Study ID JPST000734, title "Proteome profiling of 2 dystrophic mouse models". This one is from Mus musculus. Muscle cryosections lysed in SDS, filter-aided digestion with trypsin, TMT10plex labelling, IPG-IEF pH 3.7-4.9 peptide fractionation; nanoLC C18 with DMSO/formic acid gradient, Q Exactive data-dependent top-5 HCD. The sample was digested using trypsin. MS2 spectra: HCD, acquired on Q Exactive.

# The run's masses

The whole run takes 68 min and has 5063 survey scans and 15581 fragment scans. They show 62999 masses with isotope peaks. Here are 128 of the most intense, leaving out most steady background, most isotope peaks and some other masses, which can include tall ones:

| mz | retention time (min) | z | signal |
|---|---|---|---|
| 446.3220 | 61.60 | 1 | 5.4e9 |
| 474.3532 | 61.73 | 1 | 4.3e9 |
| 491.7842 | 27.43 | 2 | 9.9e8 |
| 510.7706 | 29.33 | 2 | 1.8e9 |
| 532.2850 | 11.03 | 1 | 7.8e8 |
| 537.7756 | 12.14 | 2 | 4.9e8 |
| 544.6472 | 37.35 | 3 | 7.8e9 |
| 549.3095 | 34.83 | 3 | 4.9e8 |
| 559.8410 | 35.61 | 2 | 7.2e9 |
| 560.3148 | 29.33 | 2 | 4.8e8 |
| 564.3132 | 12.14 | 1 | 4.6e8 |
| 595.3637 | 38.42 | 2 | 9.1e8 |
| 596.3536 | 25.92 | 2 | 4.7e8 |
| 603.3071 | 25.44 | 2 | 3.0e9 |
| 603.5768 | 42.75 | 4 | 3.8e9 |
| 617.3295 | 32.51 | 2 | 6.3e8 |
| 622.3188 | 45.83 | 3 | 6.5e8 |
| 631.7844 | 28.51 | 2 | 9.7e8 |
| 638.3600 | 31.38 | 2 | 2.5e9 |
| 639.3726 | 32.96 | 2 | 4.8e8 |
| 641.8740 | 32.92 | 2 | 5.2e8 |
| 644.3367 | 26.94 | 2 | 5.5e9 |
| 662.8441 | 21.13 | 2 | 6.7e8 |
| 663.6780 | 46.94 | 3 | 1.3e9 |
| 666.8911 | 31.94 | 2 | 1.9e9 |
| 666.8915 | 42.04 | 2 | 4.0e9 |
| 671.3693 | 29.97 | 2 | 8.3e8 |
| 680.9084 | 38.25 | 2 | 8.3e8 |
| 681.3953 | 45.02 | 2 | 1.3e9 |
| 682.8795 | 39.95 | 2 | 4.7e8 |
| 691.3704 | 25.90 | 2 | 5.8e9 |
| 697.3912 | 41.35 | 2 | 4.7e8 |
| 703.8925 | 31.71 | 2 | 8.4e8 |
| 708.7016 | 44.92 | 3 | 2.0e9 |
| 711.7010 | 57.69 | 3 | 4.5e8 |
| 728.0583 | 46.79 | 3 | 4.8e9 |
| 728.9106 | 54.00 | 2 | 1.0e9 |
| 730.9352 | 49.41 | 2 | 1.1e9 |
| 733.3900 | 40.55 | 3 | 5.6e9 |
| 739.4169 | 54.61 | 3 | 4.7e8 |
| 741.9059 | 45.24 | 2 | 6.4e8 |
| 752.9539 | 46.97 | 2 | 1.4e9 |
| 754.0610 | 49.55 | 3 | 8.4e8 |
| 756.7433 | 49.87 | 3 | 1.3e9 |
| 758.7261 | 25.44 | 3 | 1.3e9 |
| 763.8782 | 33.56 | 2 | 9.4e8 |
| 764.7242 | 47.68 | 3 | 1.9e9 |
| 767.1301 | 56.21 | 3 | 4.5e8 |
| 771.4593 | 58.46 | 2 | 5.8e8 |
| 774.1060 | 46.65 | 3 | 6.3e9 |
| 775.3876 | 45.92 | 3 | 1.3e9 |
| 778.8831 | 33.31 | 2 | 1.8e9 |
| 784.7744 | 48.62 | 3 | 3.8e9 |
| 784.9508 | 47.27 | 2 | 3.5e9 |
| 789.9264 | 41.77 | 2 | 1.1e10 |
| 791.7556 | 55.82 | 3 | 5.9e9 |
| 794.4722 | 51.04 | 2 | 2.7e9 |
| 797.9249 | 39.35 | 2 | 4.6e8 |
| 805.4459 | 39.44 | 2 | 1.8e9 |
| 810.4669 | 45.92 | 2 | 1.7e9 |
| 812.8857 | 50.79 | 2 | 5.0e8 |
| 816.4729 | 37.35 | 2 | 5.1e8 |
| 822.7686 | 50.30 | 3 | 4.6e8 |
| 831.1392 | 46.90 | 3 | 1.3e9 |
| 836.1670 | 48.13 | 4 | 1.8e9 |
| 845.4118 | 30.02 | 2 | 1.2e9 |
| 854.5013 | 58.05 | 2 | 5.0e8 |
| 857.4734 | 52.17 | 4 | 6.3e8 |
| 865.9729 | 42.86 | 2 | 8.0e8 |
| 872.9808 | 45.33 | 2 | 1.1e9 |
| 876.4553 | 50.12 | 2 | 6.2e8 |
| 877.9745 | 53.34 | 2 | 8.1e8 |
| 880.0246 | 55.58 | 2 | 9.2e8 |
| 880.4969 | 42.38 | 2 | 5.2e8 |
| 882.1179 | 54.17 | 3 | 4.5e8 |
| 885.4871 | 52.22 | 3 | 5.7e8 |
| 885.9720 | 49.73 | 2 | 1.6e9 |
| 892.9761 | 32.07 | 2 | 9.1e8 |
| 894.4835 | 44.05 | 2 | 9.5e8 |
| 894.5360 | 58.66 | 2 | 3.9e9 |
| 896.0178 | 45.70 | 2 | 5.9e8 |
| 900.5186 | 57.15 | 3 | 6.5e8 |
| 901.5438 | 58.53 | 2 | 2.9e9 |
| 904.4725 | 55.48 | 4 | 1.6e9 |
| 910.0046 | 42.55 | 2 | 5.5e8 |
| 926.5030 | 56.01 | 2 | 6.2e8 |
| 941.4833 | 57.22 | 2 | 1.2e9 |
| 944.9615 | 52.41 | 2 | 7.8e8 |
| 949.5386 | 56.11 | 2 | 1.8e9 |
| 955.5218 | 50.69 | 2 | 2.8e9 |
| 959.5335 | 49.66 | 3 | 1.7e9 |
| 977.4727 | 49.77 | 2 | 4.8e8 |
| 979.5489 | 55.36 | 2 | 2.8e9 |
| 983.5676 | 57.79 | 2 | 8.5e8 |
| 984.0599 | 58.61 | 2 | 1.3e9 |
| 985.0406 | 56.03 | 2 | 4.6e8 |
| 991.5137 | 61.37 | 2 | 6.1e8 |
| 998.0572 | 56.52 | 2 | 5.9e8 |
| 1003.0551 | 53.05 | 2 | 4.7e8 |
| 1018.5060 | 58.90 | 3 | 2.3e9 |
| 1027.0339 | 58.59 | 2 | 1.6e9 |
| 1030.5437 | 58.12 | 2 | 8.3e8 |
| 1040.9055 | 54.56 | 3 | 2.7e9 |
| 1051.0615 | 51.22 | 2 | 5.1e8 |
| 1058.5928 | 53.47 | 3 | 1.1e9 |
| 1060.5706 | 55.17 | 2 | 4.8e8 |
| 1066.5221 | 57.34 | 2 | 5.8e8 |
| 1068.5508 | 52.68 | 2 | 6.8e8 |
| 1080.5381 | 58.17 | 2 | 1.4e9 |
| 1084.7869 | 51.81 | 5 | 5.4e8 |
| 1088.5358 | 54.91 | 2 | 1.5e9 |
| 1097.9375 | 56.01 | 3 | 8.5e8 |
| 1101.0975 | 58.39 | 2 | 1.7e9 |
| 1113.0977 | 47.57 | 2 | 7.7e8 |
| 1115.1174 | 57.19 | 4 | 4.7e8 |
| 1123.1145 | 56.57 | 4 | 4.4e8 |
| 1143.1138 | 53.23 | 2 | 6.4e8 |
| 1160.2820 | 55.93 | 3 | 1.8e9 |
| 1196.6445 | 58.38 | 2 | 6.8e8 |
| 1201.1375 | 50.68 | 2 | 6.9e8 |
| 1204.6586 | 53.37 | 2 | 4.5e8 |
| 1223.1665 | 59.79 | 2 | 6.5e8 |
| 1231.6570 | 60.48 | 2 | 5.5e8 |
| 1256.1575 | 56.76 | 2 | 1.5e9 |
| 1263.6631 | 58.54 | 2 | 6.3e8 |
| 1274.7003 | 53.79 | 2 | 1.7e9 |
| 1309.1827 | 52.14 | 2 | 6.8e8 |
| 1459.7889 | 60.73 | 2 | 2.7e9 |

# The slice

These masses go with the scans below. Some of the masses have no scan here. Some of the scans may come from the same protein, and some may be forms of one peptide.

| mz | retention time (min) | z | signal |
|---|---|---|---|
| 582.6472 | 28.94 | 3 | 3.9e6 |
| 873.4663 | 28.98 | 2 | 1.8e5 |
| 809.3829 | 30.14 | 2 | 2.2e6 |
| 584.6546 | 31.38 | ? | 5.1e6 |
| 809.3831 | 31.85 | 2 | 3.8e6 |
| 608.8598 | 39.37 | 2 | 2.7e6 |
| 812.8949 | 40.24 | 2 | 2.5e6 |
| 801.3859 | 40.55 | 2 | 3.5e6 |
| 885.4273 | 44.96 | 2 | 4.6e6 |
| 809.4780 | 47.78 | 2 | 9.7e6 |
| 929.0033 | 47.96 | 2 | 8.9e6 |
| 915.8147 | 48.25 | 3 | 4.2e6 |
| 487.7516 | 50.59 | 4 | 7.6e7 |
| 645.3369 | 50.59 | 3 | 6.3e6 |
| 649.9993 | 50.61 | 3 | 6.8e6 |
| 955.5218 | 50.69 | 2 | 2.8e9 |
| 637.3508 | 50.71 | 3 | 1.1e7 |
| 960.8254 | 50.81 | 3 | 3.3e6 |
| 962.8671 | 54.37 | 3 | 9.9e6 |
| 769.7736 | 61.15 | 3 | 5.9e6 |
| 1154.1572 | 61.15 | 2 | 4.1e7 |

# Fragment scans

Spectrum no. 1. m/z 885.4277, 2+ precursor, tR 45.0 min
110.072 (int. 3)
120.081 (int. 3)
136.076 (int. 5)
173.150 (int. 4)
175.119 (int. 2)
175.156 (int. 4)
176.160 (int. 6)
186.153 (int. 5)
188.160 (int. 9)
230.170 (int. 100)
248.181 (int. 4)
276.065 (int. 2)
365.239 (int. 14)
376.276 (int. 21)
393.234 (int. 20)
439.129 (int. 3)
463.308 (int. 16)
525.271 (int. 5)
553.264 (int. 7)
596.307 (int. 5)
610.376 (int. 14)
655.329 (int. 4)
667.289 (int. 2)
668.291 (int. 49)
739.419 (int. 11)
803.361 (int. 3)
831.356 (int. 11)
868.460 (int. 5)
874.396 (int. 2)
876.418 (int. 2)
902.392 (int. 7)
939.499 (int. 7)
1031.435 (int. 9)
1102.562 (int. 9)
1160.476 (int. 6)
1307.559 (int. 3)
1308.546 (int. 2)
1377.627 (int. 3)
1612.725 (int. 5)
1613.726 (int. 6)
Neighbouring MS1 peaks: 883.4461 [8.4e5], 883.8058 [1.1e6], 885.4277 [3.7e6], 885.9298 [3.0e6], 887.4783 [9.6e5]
Peptide matches:
1. [TMT6plex]-YC[Carbamidomethyl]DYAEEFSK[TMT6plex]	very high, 99%
Protein: Phosphatidylinositol-3,5-bisphosphate 3-phosphatase MTMR6 (Mtmr6, Q8VE11)
Ions assigned: imm. F 120.081; imm. Y 136.076; whole tag 230.170; C[Carbamidomethyl]D internal 276.065; a1 365.239; y1 376.276; b1 393.234; C[Carbamidomethyl]DY internal 439.129; y2 463.308; a2 525.271; b2 553.264; y3 610.376; b3 668.291; y4 739.419; a4 803.361; b4 831.356; y5 868.460; a5 874.396; prec-H2O 2+ 876.418; b5 902.392; y6 939.499; b6 1031.435; y7 1102.562; b7 1160.476; y9 1377.627

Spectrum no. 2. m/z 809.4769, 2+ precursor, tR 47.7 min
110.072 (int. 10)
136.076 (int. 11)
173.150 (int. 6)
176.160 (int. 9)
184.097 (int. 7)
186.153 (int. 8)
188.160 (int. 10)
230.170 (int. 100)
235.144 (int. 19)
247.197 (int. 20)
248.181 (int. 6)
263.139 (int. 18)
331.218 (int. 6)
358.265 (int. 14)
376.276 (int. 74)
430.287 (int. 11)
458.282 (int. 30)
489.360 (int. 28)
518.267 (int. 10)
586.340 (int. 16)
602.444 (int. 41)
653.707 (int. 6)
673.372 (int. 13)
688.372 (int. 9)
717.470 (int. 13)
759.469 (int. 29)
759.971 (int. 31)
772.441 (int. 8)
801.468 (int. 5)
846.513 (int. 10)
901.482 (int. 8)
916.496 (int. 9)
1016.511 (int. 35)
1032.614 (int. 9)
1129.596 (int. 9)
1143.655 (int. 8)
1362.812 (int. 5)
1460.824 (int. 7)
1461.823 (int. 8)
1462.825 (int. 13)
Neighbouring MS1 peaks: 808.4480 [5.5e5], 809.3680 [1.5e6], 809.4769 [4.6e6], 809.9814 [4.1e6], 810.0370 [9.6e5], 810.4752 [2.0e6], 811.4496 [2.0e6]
Peptide matches:
1. [TMT6plex]-K[Succinyl]QSVEDILK[TMT6plex]	high, 90%
Protein: Phosphoglucomutase-1 (Pgm1, Q9D0F9)
Ions assigned: whole tag 230.170; y1-H2O 358.265; y1 376.276; a1 430.287; b1 458.282; y2 489.360; b2 586.340; y3 602.444; b3 673.372; y4 717.470; b4 772.441; y5 846.513; b5 901.482; b6 1016.511; y7 1032.614; b7 1129.596; y8-NH3 1143.655

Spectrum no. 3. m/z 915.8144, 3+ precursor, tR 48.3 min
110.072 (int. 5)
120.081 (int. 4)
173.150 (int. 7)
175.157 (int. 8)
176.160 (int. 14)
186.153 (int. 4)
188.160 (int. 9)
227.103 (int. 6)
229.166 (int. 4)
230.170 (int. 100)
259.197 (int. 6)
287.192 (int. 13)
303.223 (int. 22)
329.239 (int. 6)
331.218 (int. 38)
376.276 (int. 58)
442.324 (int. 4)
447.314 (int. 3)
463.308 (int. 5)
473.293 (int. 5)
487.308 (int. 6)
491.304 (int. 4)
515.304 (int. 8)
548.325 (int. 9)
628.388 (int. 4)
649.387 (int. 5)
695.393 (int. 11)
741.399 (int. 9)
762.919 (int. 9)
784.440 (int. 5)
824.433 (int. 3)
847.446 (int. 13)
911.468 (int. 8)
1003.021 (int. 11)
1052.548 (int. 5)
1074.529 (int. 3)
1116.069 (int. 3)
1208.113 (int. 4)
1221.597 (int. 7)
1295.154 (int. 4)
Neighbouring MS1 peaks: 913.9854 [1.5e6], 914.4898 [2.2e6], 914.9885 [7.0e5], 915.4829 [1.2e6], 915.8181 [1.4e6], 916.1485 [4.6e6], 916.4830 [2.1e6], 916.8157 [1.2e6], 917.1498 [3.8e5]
Peptide matches:
1. [TMT6plex]-TPSPEPVDK[TMT6plex]DFYSEFGDK[TMT6plex]	very high, 99%
Protein: Nischarin (Nisch, Q80TM9)
Ions assigned: imm. F 120.081; PE internal 227.103; whole tag 230.170; a1 303.223; b1 331.218; y1 376.276; y2-H2O 473.293; a3 487.308; y2 491.304; b3 515.304; y3 548.325; y4 695.393; b5 741.399; b10 2+ 762.919; PVDK[TMT6plex]D internal 784.440; y5 824.433; y10 2+ 847.446; y6 911.468; y13 2+ 1003.021; b8 1052.548; y7 1074.529; y15 2+ 1116.069; y17 2+ 1208.113; y8 1221.597

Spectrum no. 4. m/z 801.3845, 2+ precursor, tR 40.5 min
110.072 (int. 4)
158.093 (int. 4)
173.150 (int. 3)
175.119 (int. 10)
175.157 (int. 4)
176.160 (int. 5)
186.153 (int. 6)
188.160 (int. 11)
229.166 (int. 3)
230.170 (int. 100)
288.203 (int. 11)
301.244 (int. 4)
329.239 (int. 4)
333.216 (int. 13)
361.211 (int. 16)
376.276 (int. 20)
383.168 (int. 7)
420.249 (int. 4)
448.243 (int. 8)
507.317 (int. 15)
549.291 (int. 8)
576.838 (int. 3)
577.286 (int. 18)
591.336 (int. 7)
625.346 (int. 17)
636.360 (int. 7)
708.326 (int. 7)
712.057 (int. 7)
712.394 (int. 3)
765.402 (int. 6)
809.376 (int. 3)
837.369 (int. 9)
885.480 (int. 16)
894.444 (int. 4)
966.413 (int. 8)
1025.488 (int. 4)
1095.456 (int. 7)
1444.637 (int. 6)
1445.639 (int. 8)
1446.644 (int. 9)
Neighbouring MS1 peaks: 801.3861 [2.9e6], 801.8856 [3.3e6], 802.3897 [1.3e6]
Peptide matches:
1. [TMT6plex]-MSEMEEEMK[TMT6plex]	very high, 99%
Protein: Protein phosphatase 1 regulatory subunit 12B (Ppp1r12b, Q8BG95)
Ions assigned: whole tag 230.170; a1 333.216; b1 361.211; y1 376.276; a2 420.249; b2 448.243; y2 507.317; a3 549.291; b3 577.286; y3 636.360; b4 708.326; y4 765.402; a5 809.376; b5 837.369; y5 894.444; b6 966.413; y6 1025.488; b7 1095.456

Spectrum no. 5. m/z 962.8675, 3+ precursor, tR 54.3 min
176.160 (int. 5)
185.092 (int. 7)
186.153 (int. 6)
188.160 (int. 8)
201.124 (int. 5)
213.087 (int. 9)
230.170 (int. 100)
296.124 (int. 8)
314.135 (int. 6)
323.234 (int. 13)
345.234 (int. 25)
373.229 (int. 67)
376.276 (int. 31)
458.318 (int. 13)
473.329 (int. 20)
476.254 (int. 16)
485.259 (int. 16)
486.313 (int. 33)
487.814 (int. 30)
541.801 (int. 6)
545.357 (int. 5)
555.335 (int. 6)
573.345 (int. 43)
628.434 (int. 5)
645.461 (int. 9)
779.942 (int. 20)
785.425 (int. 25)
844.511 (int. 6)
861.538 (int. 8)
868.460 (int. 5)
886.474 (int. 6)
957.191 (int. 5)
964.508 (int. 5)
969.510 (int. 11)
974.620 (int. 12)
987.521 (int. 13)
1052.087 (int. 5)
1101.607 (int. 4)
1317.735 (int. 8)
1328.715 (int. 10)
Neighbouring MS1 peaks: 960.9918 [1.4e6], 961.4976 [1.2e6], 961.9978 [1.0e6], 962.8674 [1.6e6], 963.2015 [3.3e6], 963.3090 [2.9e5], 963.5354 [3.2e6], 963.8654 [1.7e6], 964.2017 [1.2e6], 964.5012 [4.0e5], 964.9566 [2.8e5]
Peptide matches:
1. [TMT6plex]-E[Methyl]ISPDTTLLDLQNNDISELRK[TMT6plex]	high, 90%
Protein: Biglycan (Bgn, P28653)
Ions assigned: SP internal 185.092; IS internal 201.124; PD internal 213.087; whole tag 230.170; PDT-H2O internal 296.124; PDT internal 314.135; y3 2+ 323.234; a1 345.234; b1 373.229; y1 376.276; a2 458.318; b2 486.313; y6 2+ 487.814; b3-H2O 555.335; b3 573.345; y3-NH3 628.434; y3 645.461; y11 2+ 779.942; b5 785.425; y5-NH3 844.511; y5 861.538; b6-H2O 868.460; b6 886.474; prec-NH3 3+ 957.191; b7-H2O 969.510; y6 974.620; b7 987.521; y9 1317.735; b10 1328.715

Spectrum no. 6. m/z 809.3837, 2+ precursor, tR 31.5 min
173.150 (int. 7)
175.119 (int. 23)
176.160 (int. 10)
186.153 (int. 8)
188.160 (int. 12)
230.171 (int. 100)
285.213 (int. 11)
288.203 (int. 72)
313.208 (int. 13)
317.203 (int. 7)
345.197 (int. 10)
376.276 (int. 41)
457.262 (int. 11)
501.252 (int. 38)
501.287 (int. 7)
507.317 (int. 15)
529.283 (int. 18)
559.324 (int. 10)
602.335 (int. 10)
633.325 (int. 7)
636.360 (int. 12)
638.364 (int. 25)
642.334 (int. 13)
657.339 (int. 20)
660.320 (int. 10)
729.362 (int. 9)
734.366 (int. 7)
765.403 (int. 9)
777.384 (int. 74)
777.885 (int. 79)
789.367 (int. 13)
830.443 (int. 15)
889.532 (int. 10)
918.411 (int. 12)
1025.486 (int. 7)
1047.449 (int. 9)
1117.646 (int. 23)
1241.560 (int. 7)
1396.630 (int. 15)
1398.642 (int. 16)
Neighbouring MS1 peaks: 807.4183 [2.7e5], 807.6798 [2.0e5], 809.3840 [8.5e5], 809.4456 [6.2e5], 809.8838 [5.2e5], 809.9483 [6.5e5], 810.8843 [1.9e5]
Relative to scan 4, this peptide measures about 16.00 Da heavier. Recurring here: that scan's y1, y2, y3, y4 and y6.
Peptide matches:
1. [TMT6plex]-M[Oxidation]SEMEEEMK[TMT6plex]	high, 90%
Protein: Protein phosphatase 1 regulatory subunit 12B (Ppp1r12b, Q8BG95)
Ions assigned: whole tag 230.171; y1 376.276; y2 507.317; b3-CH4SO 529.283; y3 636.360; b4-CH4SO 660.320; y4 765.403; prec-CH4SO 2+ 777.384; prec-CH4SO 2+ iso1 777.885; b5-CH4SO 789.367; b6-CH4SO 918.411; y6 1025.486; b7-CH4SO 1047.449; y8 1241.560

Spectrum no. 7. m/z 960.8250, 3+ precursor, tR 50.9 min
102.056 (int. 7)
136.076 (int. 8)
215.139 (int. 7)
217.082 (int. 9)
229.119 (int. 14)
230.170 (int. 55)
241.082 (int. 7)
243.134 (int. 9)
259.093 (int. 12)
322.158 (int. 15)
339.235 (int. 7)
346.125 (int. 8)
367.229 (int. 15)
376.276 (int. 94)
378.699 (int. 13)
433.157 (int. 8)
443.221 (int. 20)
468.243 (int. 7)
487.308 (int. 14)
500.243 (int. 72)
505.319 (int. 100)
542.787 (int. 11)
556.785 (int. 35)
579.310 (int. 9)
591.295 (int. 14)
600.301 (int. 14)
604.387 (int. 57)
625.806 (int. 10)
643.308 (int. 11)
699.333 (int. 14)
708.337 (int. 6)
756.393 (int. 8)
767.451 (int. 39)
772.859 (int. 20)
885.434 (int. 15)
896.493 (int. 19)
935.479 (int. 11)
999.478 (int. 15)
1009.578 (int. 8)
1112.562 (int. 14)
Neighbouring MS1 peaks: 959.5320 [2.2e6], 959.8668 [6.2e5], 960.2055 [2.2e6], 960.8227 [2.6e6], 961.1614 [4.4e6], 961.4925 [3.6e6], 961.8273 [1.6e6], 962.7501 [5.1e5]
Peptide matches:
1. [TMT6plex]-HM[Oxidation]ELENISSEEVVELEYVEK[TMT6plex]	very high, 99%
Protein: Ribosome biogenesis protein WDR12 (Wdr12, Q9JJA4)
Ions assigned: imm. E 102.056; imm. Y 136.076; EL-CO internal 215.139; SE internal 217.082; EV internal 229.119; whole tag 230.170; EE-H2O internal 241.082; EL internal 243.134; EE internal 259.093; b3 2+ 322.158; a1 339.235; SEE internal 346.125; b1 367.229; y1 376.276; b4 2+ 378.699; SSEE internal 433.157; b5 2+ 443.221; y2-H2O 487.308; b6 2+ 500.243; y2 505.319; b7 2+ 556.785; b3-CH4SO 579.310; b8-H2O 2+ 591.295; b8 2+ 600.301; y3 604.387; b3 643.308; b10-H2O 2+ 699.333; b10 2+ 708.337; b4 756.393; y4 767.451; b11 2+ 772.859; b5 885.434; y5 896.493; b6-CH4SO 935.479; b6 999.478; y6 1009.578; b7 1112.562

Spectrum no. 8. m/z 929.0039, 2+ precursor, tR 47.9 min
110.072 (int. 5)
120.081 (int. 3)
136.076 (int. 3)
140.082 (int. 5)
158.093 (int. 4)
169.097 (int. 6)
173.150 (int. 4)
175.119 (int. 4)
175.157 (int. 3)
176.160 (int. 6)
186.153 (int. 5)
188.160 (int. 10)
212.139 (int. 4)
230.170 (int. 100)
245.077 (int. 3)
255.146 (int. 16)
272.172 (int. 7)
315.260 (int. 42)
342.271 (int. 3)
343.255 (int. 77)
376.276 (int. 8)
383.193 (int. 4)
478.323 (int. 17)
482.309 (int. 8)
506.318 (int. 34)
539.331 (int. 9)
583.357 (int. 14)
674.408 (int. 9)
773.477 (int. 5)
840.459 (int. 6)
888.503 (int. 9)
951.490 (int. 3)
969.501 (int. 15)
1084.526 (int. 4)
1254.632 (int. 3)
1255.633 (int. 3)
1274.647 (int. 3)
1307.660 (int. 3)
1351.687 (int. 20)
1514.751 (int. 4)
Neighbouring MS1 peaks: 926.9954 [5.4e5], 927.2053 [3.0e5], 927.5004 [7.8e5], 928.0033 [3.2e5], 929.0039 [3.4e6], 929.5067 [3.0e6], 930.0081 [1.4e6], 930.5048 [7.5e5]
Peptide matches:
1. [TMT6plex]-LYPAVDEQETPLPR	very high, 99%
Protein: Ran-binding protein 9 (Ranbp9, P69566)
Ions assigned: imm. Y 136.076; y1-NH3 158.093; PA internal 169.097; y1 175.119; whole tag 230.170; DE internal 245.077; y2-NH3 255.146; y2 272.172; a1 315.260; b1 343.255; PAVD internal 383.193; a2 478.323; y4 482.309; b2 506.318; y5 583.357; b4 674.408; b5 773.477; y7 840.459; b6 888.503; y8-H2O 951.490; y8 969.501; y9 1084.526; y11 1254.632; y11 iso1 1255.633; b9 1274.647; y12 1351.687; y13 1514.751

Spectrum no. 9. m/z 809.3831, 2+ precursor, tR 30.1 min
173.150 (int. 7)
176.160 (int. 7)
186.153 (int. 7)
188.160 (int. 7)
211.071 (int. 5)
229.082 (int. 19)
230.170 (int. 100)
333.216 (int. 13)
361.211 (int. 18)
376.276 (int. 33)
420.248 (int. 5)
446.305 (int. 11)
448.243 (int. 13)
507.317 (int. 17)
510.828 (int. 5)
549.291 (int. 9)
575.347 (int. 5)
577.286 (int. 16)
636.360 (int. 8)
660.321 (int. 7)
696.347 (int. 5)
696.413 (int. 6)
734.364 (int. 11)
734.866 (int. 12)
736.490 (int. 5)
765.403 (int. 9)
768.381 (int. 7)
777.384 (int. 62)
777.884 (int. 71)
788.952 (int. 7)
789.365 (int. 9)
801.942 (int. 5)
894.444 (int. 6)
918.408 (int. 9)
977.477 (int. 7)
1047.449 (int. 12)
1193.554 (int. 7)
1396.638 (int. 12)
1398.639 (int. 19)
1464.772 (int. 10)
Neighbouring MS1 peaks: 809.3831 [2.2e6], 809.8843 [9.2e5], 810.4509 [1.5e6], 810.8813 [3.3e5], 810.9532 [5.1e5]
The same precursor as scan 6. A modification may sit on another residue here, which would move the fragments between the two sites. The peaks in common include that scan's y1, y2, y3 and y4.
Peptide matches:
1. [TMT6plex]-MSEM[Oxidation]EEEMK[TMT6plex]	very high, 99%
Protein: Protein phosphatase 1 regulatory subunit 12B (Ppp1r12b, Q8BG95)
Ions assigned: whole tag 230.170; a1 333.216; b1 361.211; y1 376.276; a2 420.248; b2 448.243; y2 507.317; a3 549.291; b3 577.286; y3 636.360; b4-CH4SO 660.321; y4 765.403; prec-CH4SO 2+ 777.384; prec-CH4SO 2+ iso1 777.884; b5-CH4SO 789.365; y5 894.444; b6-CH4SO 918.408; y6-CH4SO 977.477; b7-CH4SO 1047.449; y8-CH4SO 1193.554

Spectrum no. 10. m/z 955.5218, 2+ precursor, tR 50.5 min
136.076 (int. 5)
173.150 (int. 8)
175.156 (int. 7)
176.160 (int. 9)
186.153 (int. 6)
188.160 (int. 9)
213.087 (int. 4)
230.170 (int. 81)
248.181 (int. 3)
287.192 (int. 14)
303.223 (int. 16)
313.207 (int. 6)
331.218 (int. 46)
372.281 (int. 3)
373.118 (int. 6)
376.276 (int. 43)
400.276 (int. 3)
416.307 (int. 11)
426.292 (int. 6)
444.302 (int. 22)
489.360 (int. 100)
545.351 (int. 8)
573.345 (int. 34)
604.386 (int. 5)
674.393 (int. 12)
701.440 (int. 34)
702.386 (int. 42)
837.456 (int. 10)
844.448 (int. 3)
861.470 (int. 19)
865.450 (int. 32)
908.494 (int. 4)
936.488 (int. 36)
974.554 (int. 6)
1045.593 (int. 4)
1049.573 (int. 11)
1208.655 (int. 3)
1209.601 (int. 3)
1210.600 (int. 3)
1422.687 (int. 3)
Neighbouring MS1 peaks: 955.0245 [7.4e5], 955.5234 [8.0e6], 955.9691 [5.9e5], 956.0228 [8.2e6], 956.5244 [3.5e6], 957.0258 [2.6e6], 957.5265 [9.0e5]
Peptide matches:
1. [TMT6plex]-TIEEYAIC[Carbamidomethyl]PDLK[TMT6plex]	very high, 99%
Protein: Phosphoglucomutase-1 (Pgm1, Q9D0F9)
Ions assigned: imm. Y 136.076; PD internal 213.087; whole tag 230.170; a1 303.223; b1 331.218; C[Carbamidomethyl]PD internal 373.118; y1 376.276; a2 416.307; b2-H2O 426.292; b2 444.302; y2 489.360; a3 545.351; b3 573.345; y3 604.386; a4 674.393; y4 701.440; b4 702.386; a5 837.456; y5-NH3 844.448; y5 861.470; b5 865.450; a6 908.494; b6 936.488; y6 974.554; y7 1045.593; b7 1049.573; y8 1208.655; b8 1209.601; b8 iso1 1210.600

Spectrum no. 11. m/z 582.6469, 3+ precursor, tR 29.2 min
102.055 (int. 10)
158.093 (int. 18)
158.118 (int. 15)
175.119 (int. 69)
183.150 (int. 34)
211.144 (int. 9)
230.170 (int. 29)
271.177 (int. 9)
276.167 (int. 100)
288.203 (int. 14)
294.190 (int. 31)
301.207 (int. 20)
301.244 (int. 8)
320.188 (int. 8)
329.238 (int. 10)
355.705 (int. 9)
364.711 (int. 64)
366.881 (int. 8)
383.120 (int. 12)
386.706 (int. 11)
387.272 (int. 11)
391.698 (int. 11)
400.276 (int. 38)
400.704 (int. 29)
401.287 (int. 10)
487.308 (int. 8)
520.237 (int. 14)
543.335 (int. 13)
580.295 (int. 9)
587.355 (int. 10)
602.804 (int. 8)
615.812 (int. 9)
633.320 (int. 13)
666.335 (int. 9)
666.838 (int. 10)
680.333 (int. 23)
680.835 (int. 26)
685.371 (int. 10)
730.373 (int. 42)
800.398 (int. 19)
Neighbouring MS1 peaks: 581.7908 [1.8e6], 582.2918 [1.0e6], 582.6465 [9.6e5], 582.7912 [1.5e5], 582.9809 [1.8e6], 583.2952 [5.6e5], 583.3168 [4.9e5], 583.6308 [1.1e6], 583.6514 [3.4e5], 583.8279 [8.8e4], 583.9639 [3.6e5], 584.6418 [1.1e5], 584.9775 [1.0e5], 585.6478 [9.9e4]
Peptide matches:
1. [TMT6plex]-VVDRDSEEAEVIR	very high, 99%
Protein: Poly [ADP-ribose] polymerase (Parp1, Q921K2)
Ions assigned: imm. E 102.055; y1-NH3 158.093; y1 175.119; whole tag 230.170; y2-NH3 271.177; y2 288.203; a1 301.244; b1 329.238; y3 387.272; b3 543.335; b8 2+ 580.295; y5 587.355; b9 2+ 615.812; b10 2+ 680.333; b10 2+ iso1 680.835

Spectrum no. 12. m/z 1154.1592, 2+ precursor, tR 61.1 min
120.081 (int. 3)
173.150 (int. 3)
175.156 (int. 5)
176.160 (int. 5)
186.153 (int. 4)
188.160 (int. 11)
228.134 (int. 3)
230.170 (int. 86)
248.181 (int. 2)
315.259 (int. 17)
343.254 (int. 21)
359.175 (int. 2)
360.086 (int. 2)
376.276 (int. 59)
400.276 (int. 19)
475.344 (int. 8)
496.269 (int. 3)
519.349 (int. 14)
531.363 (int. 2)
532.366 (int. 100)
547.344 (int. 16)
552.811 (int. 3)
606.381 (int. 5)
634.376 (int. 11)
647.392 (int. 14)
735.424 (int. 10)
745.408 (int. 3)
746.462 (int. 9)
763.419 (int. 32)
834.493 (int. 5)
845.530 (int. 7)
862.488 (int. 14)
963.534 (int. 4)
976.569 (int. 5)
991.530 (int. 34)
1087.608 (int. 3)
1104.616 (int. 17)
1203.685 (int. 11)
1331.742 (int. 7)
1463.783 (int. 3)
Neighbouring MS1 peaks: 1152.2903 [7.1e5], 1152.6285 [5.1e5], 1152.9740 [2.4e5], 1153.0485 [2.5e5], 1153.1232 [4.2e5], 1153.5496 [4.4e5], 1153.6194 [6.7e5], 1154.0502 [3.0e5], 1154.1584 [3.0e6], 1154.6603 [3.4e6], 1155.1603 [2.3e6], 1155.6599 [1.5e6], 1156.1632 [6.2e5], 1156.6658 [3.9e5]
Peptide matches:
1. [TMT6plex]-LGFSEVELVQMVVDGVK[TMT6plex]	very high, 99%
Protein: Creatine kinase B-type (Ckb, Q04447)
Ions assigned: imm. F 120.081; VQ internal 228.134; whole tag 230.170; a1 315.259; b1 343.254; VQM internal 359.175; y1 376.276; b2 400.276; y2 475.344; a3 519.349; y3 532.366; b3 547.344; a4 606.381; b4 634.376; y4 647.392; a5 735.424; b5-H2O 745.408; y5 746.462; b5 763.419; a6 834.493; y6 845.530; b6 862.488; a7 963.534; y7 976.569; b7 991.530; y8-NH3 1087.608; b8 1104.616; b9 1203.685; b10 1331.742

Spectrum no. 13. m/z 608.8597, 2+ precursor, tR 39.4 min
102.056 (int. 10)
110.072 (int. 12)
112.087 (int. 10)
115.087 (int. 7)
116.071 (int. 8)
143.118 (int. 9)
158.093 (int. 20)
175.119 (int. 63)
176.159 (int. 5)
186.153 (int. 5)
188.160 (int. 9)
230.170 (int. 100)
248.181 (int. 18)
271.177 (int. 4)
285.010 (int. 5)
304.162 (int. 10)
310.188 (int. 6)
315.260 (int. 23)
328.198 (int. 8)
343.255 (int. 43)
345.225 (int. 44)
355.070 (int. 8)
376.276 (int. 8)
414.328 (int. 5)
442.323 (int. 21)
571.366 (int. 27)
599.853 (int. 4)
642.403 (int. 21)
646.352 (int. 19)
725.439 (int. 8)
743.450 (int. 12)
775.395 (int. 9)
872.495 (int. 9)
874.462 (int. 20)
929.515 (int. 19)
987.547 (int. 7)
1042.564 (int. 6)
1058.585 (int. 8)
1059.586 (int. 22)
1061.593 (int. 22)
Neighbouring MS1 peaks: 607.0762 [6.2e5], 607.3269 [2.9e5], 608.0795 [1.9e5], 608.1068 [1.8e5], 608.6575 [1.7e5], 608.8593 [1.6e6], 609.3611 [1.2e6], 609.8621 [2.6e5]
Peptide matches:
1. [TMT6plex]-LVEATEGLR	very high, 99%
Protein: Laminin subunit beta-2 (Lamb2, Q61292)
Ions assigned: imm. E 102.056; imm. R-NH3 112.087; y1-NH3 158.093; y1 175.119; whole tag 230.170; y2-NH3 271.177; a1 315.260; y3-NH3 328.198; b1 343.255; y3 345.225; a2 414.328; b2 442.323; b3 571.366; prec-H2O 2+ 599.853; b4 642.403; y6 646.352; b5-H2O 725.439; b5 743.450; y7 775.395; b6 872.495; y8 874.462; b7 929.515

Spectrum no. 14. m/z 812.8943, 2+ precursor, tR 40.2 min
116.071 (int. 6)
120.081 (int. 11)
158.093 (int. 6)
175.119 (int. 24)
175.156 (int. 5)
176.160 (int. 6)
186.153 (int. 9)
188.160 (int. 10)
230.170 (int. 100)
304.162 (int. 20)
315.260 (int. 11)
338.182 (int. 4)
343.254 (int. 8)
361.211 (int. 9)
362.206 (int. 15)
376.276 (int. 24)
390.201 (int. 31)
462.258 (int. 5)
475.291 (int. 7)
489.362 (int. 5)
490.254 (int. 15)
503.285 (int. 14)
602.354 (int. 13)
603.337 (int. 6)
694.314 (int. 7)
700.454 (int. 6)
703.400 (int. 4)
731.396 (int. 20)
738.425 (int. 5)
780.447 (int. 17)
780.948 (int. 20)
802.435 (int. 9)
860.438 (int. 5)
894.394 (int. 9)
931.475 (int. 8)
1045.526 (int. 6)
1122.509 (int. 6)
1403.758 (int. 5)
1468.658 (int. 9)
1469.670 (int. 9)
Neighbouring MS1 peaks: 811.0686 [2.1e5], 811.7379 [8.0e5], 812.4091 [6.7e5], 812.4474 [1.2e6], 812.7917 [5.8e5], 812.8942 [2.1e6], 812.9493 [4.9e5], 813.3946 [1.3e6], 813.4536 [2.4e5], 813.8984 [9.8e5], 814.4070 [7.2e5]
Peptide matches:
1. [TMT6plex]-C[Carbamidomethyl]IVEAENFEER	very high, 99%
Protein: Son of sevenless homolog 2 (Sos2, Q02384)
Ions assigned: imm. F 120.081; y1-NH3 158.093; y1 175.119; whole tag 230.170; y2 304.162; a1 362.206; b1 390.201; a2 475.291; b2 503.285; b3 602.354; y5 694.314; a4 703.400; b4 731.396; b5 802.435; y7 894.394; b6 931.475; b7 1045.526; y9 1122.509

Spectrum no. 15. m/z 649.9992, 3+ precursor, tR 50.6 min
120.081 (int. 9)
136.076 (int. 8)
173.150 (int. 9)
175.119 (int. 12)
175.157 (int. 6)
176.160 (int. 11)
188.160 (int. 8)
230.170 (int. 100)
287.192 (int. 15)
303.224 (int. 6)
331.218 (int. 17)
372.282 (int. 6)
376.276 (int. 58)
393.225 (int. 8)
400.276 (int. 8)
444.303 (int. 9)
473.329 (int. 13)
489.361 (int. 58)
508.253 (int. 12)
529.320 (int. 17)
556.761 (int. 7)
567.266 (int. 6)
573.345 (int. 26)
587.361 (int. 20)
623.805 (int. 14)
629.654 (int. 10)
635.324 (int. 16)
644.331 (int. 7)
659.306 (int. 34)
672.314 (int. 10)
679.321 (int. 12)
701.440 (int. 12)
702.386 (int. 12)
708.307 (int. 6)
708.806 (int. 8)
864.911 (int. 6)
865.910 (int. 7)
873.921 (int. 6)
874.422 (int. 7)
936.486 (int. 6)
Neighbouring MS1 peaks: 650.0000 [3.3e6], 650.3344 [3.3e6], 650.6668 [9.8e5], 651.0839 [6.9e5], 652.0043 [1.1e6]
Compared with scan 10, this peptide measures about 37.95 Da heavier. Shared peaks include that scan's b1, b2, b3, b4, b6, y1 and y2.
Peptide matches:
1. [TMT6plex]-TIEEYAIC[Carbamidomethyl]PDLK[TMT6plex] with a calcium ion in place of two protons (+37.947 Da) (unlocalised)	high, 90%
Protein: Phosphoglucomutase-1 (Pgm1, Q9D0F9)
Ions assigned: imm. Y 136.076; whole tag 230.170; a1 303.224; b1 331.218; y1 376.276; b2 444.303; y2 489.361; b3 573.345; y8 2+ 623.805; y9-H2O 2+ 679.321; b4 702.386; b6 936.486

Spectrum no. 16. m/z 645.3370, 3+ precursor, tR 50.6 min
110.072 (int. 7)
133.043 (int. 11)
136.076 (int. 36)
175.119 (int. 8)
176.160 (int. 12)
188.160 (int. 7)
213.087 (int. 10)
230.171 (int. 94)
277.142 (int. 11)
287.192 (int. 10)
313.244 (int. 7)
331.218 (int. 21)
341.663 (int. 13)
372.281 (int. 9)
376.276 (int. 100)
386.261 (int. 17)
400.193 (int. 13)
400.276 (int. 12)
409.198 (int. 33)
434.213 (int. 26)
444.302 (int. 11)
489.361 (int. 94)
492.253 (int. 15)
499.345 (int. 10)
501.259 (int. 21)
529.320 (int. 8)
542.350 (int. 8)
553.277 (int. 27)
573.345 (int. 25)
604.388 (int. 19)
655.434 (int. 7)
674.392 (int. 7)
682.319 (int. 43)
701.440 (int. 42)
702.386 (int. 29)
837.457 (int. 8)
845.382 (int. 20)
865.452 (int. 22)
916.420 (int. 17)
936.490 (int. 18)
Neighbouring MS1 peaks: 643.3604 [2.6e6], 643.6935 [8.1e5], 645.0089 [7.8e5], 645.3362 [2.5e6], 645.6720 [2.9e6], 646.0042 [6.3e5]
Peptide matches: no confident match

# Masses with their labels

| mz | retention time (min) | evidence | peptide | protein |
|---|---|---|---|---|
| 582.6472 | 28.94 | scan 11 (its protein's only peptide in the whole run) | [TMT6plex]-VVDRDSEEAEVIR | Parp1 (rests on one peptide) |
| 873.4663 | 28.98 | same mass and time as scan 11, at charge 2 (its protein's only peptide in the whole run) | [TMT6plex]-VVDRDSEEAEVIR | Parp1 (rests on one peptide) |
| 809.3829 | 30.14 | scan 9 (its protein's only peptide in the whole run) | [TMT6plex]-MSEM[Oxidation]EEEMK[TMT6plex] | Ppp1r12b (rests on one peptide) |
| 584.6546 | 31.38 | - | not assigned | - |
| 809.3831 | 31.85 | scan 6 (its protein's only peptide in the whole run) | [TMT6plex]-M[Oxidation]SEMEEEMK[TMT6plex] | Ppp1r12b (rests on one peptide) |
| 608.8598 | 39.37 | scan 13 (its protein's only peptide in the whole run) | [TMT6plex]-LVEATEGLR | Lamb2 (rests on one peptide) |
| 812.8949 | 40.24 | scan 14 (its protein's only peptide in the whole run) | [TMT6plex]-C[Carbamidomethyl]IVEAENFEER | Sos2 (rests on one peptide) |
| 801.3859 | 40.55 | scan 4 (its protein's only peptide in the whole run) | [TMT6plex]-MSEMEEEMK[TMT6plex] | Ppp1r12b (rests on one peptide) |
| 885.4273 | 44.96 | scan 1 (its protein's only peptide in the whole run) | [TMT6plex]-YC[Carbamidomethyl]DYAEEFSK[TMT6plex] | Mtmr6 (rests on one peptide) |
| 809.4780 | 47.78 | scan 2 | [TMT6plex]-K[Succinyl]QSVEDILK[TMT6plex] | Pgm1 |
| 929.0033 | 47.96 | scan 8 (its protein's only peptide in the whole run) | [TMT6plex]-LYPAVDEQETPLPR | Ranbp9 (rests on one peptide) |
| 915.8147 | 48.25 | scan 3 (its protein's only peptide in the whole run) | [TMT6plex]-TPSPEPVDK[TMT6plex]DFYSEFGDK[TMT6plex] | Nisch (rests on one peptide) |
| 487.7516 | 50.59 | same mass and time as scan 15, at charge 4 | [TMT6plex]-TIEEYAIC[Carbamidomethyl]PDLK[TMT6plex], carrying a calcium ion in place of two protons (+37.947 Da) at an undetermined site | Pgm1 |
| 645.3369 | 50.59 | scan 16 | not assigned | - |
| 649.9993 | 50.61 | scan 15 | [TMT6plex]-TIEEYAIC[Carbamidomethyl]PDLK[TMT6plex] and a calcium ion in place of two protons (+37.947 Da), position not fixed by the fragments | Pgm1 |
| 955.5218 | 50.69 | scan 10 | [TMT6plex]-TIEEYAIC[Carbamidomethyl]PDLK[TMT6plex] | Pgm1 |
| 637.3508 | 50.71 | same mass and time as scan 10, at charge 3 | [TMT6plex]-TIEEYAIC[Carbamidomethyl]PDLK[TMT6plex] | Pgm1 |
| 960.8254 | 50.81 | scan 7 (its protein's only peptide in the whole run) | [TMT6plex]-HM[Oxidation]ELENISSEEVVELEYVEK[TMT6plex] | Wdr12 (rests on one peptide) |
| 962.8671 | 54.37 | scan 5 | [TMT6plex]-E[Methyl]ISPDTTLLDLQNNDISELRK[TMT6plex] | Bgn |
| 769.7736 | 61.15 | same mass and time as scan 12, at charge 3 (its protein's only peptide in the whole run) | [TMT6plex]-LGFSEVELVQMVVDGVK[TMT6plex] | Ckb (rests on one peptide) |
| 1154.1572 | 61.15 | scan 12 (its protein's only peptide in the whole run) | [TMT6plex]-LGFSEVELVQMVVDGVK[TMT6plex] | Ckb (rests on one peptide) |

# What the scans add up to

- Scans 2, 10 and 15: 2 peptides of Phosphoglucomutase-1 (Pgm1, Q9D0F9). These scans cover residues 153-164 and 406-414 of its 562 residues.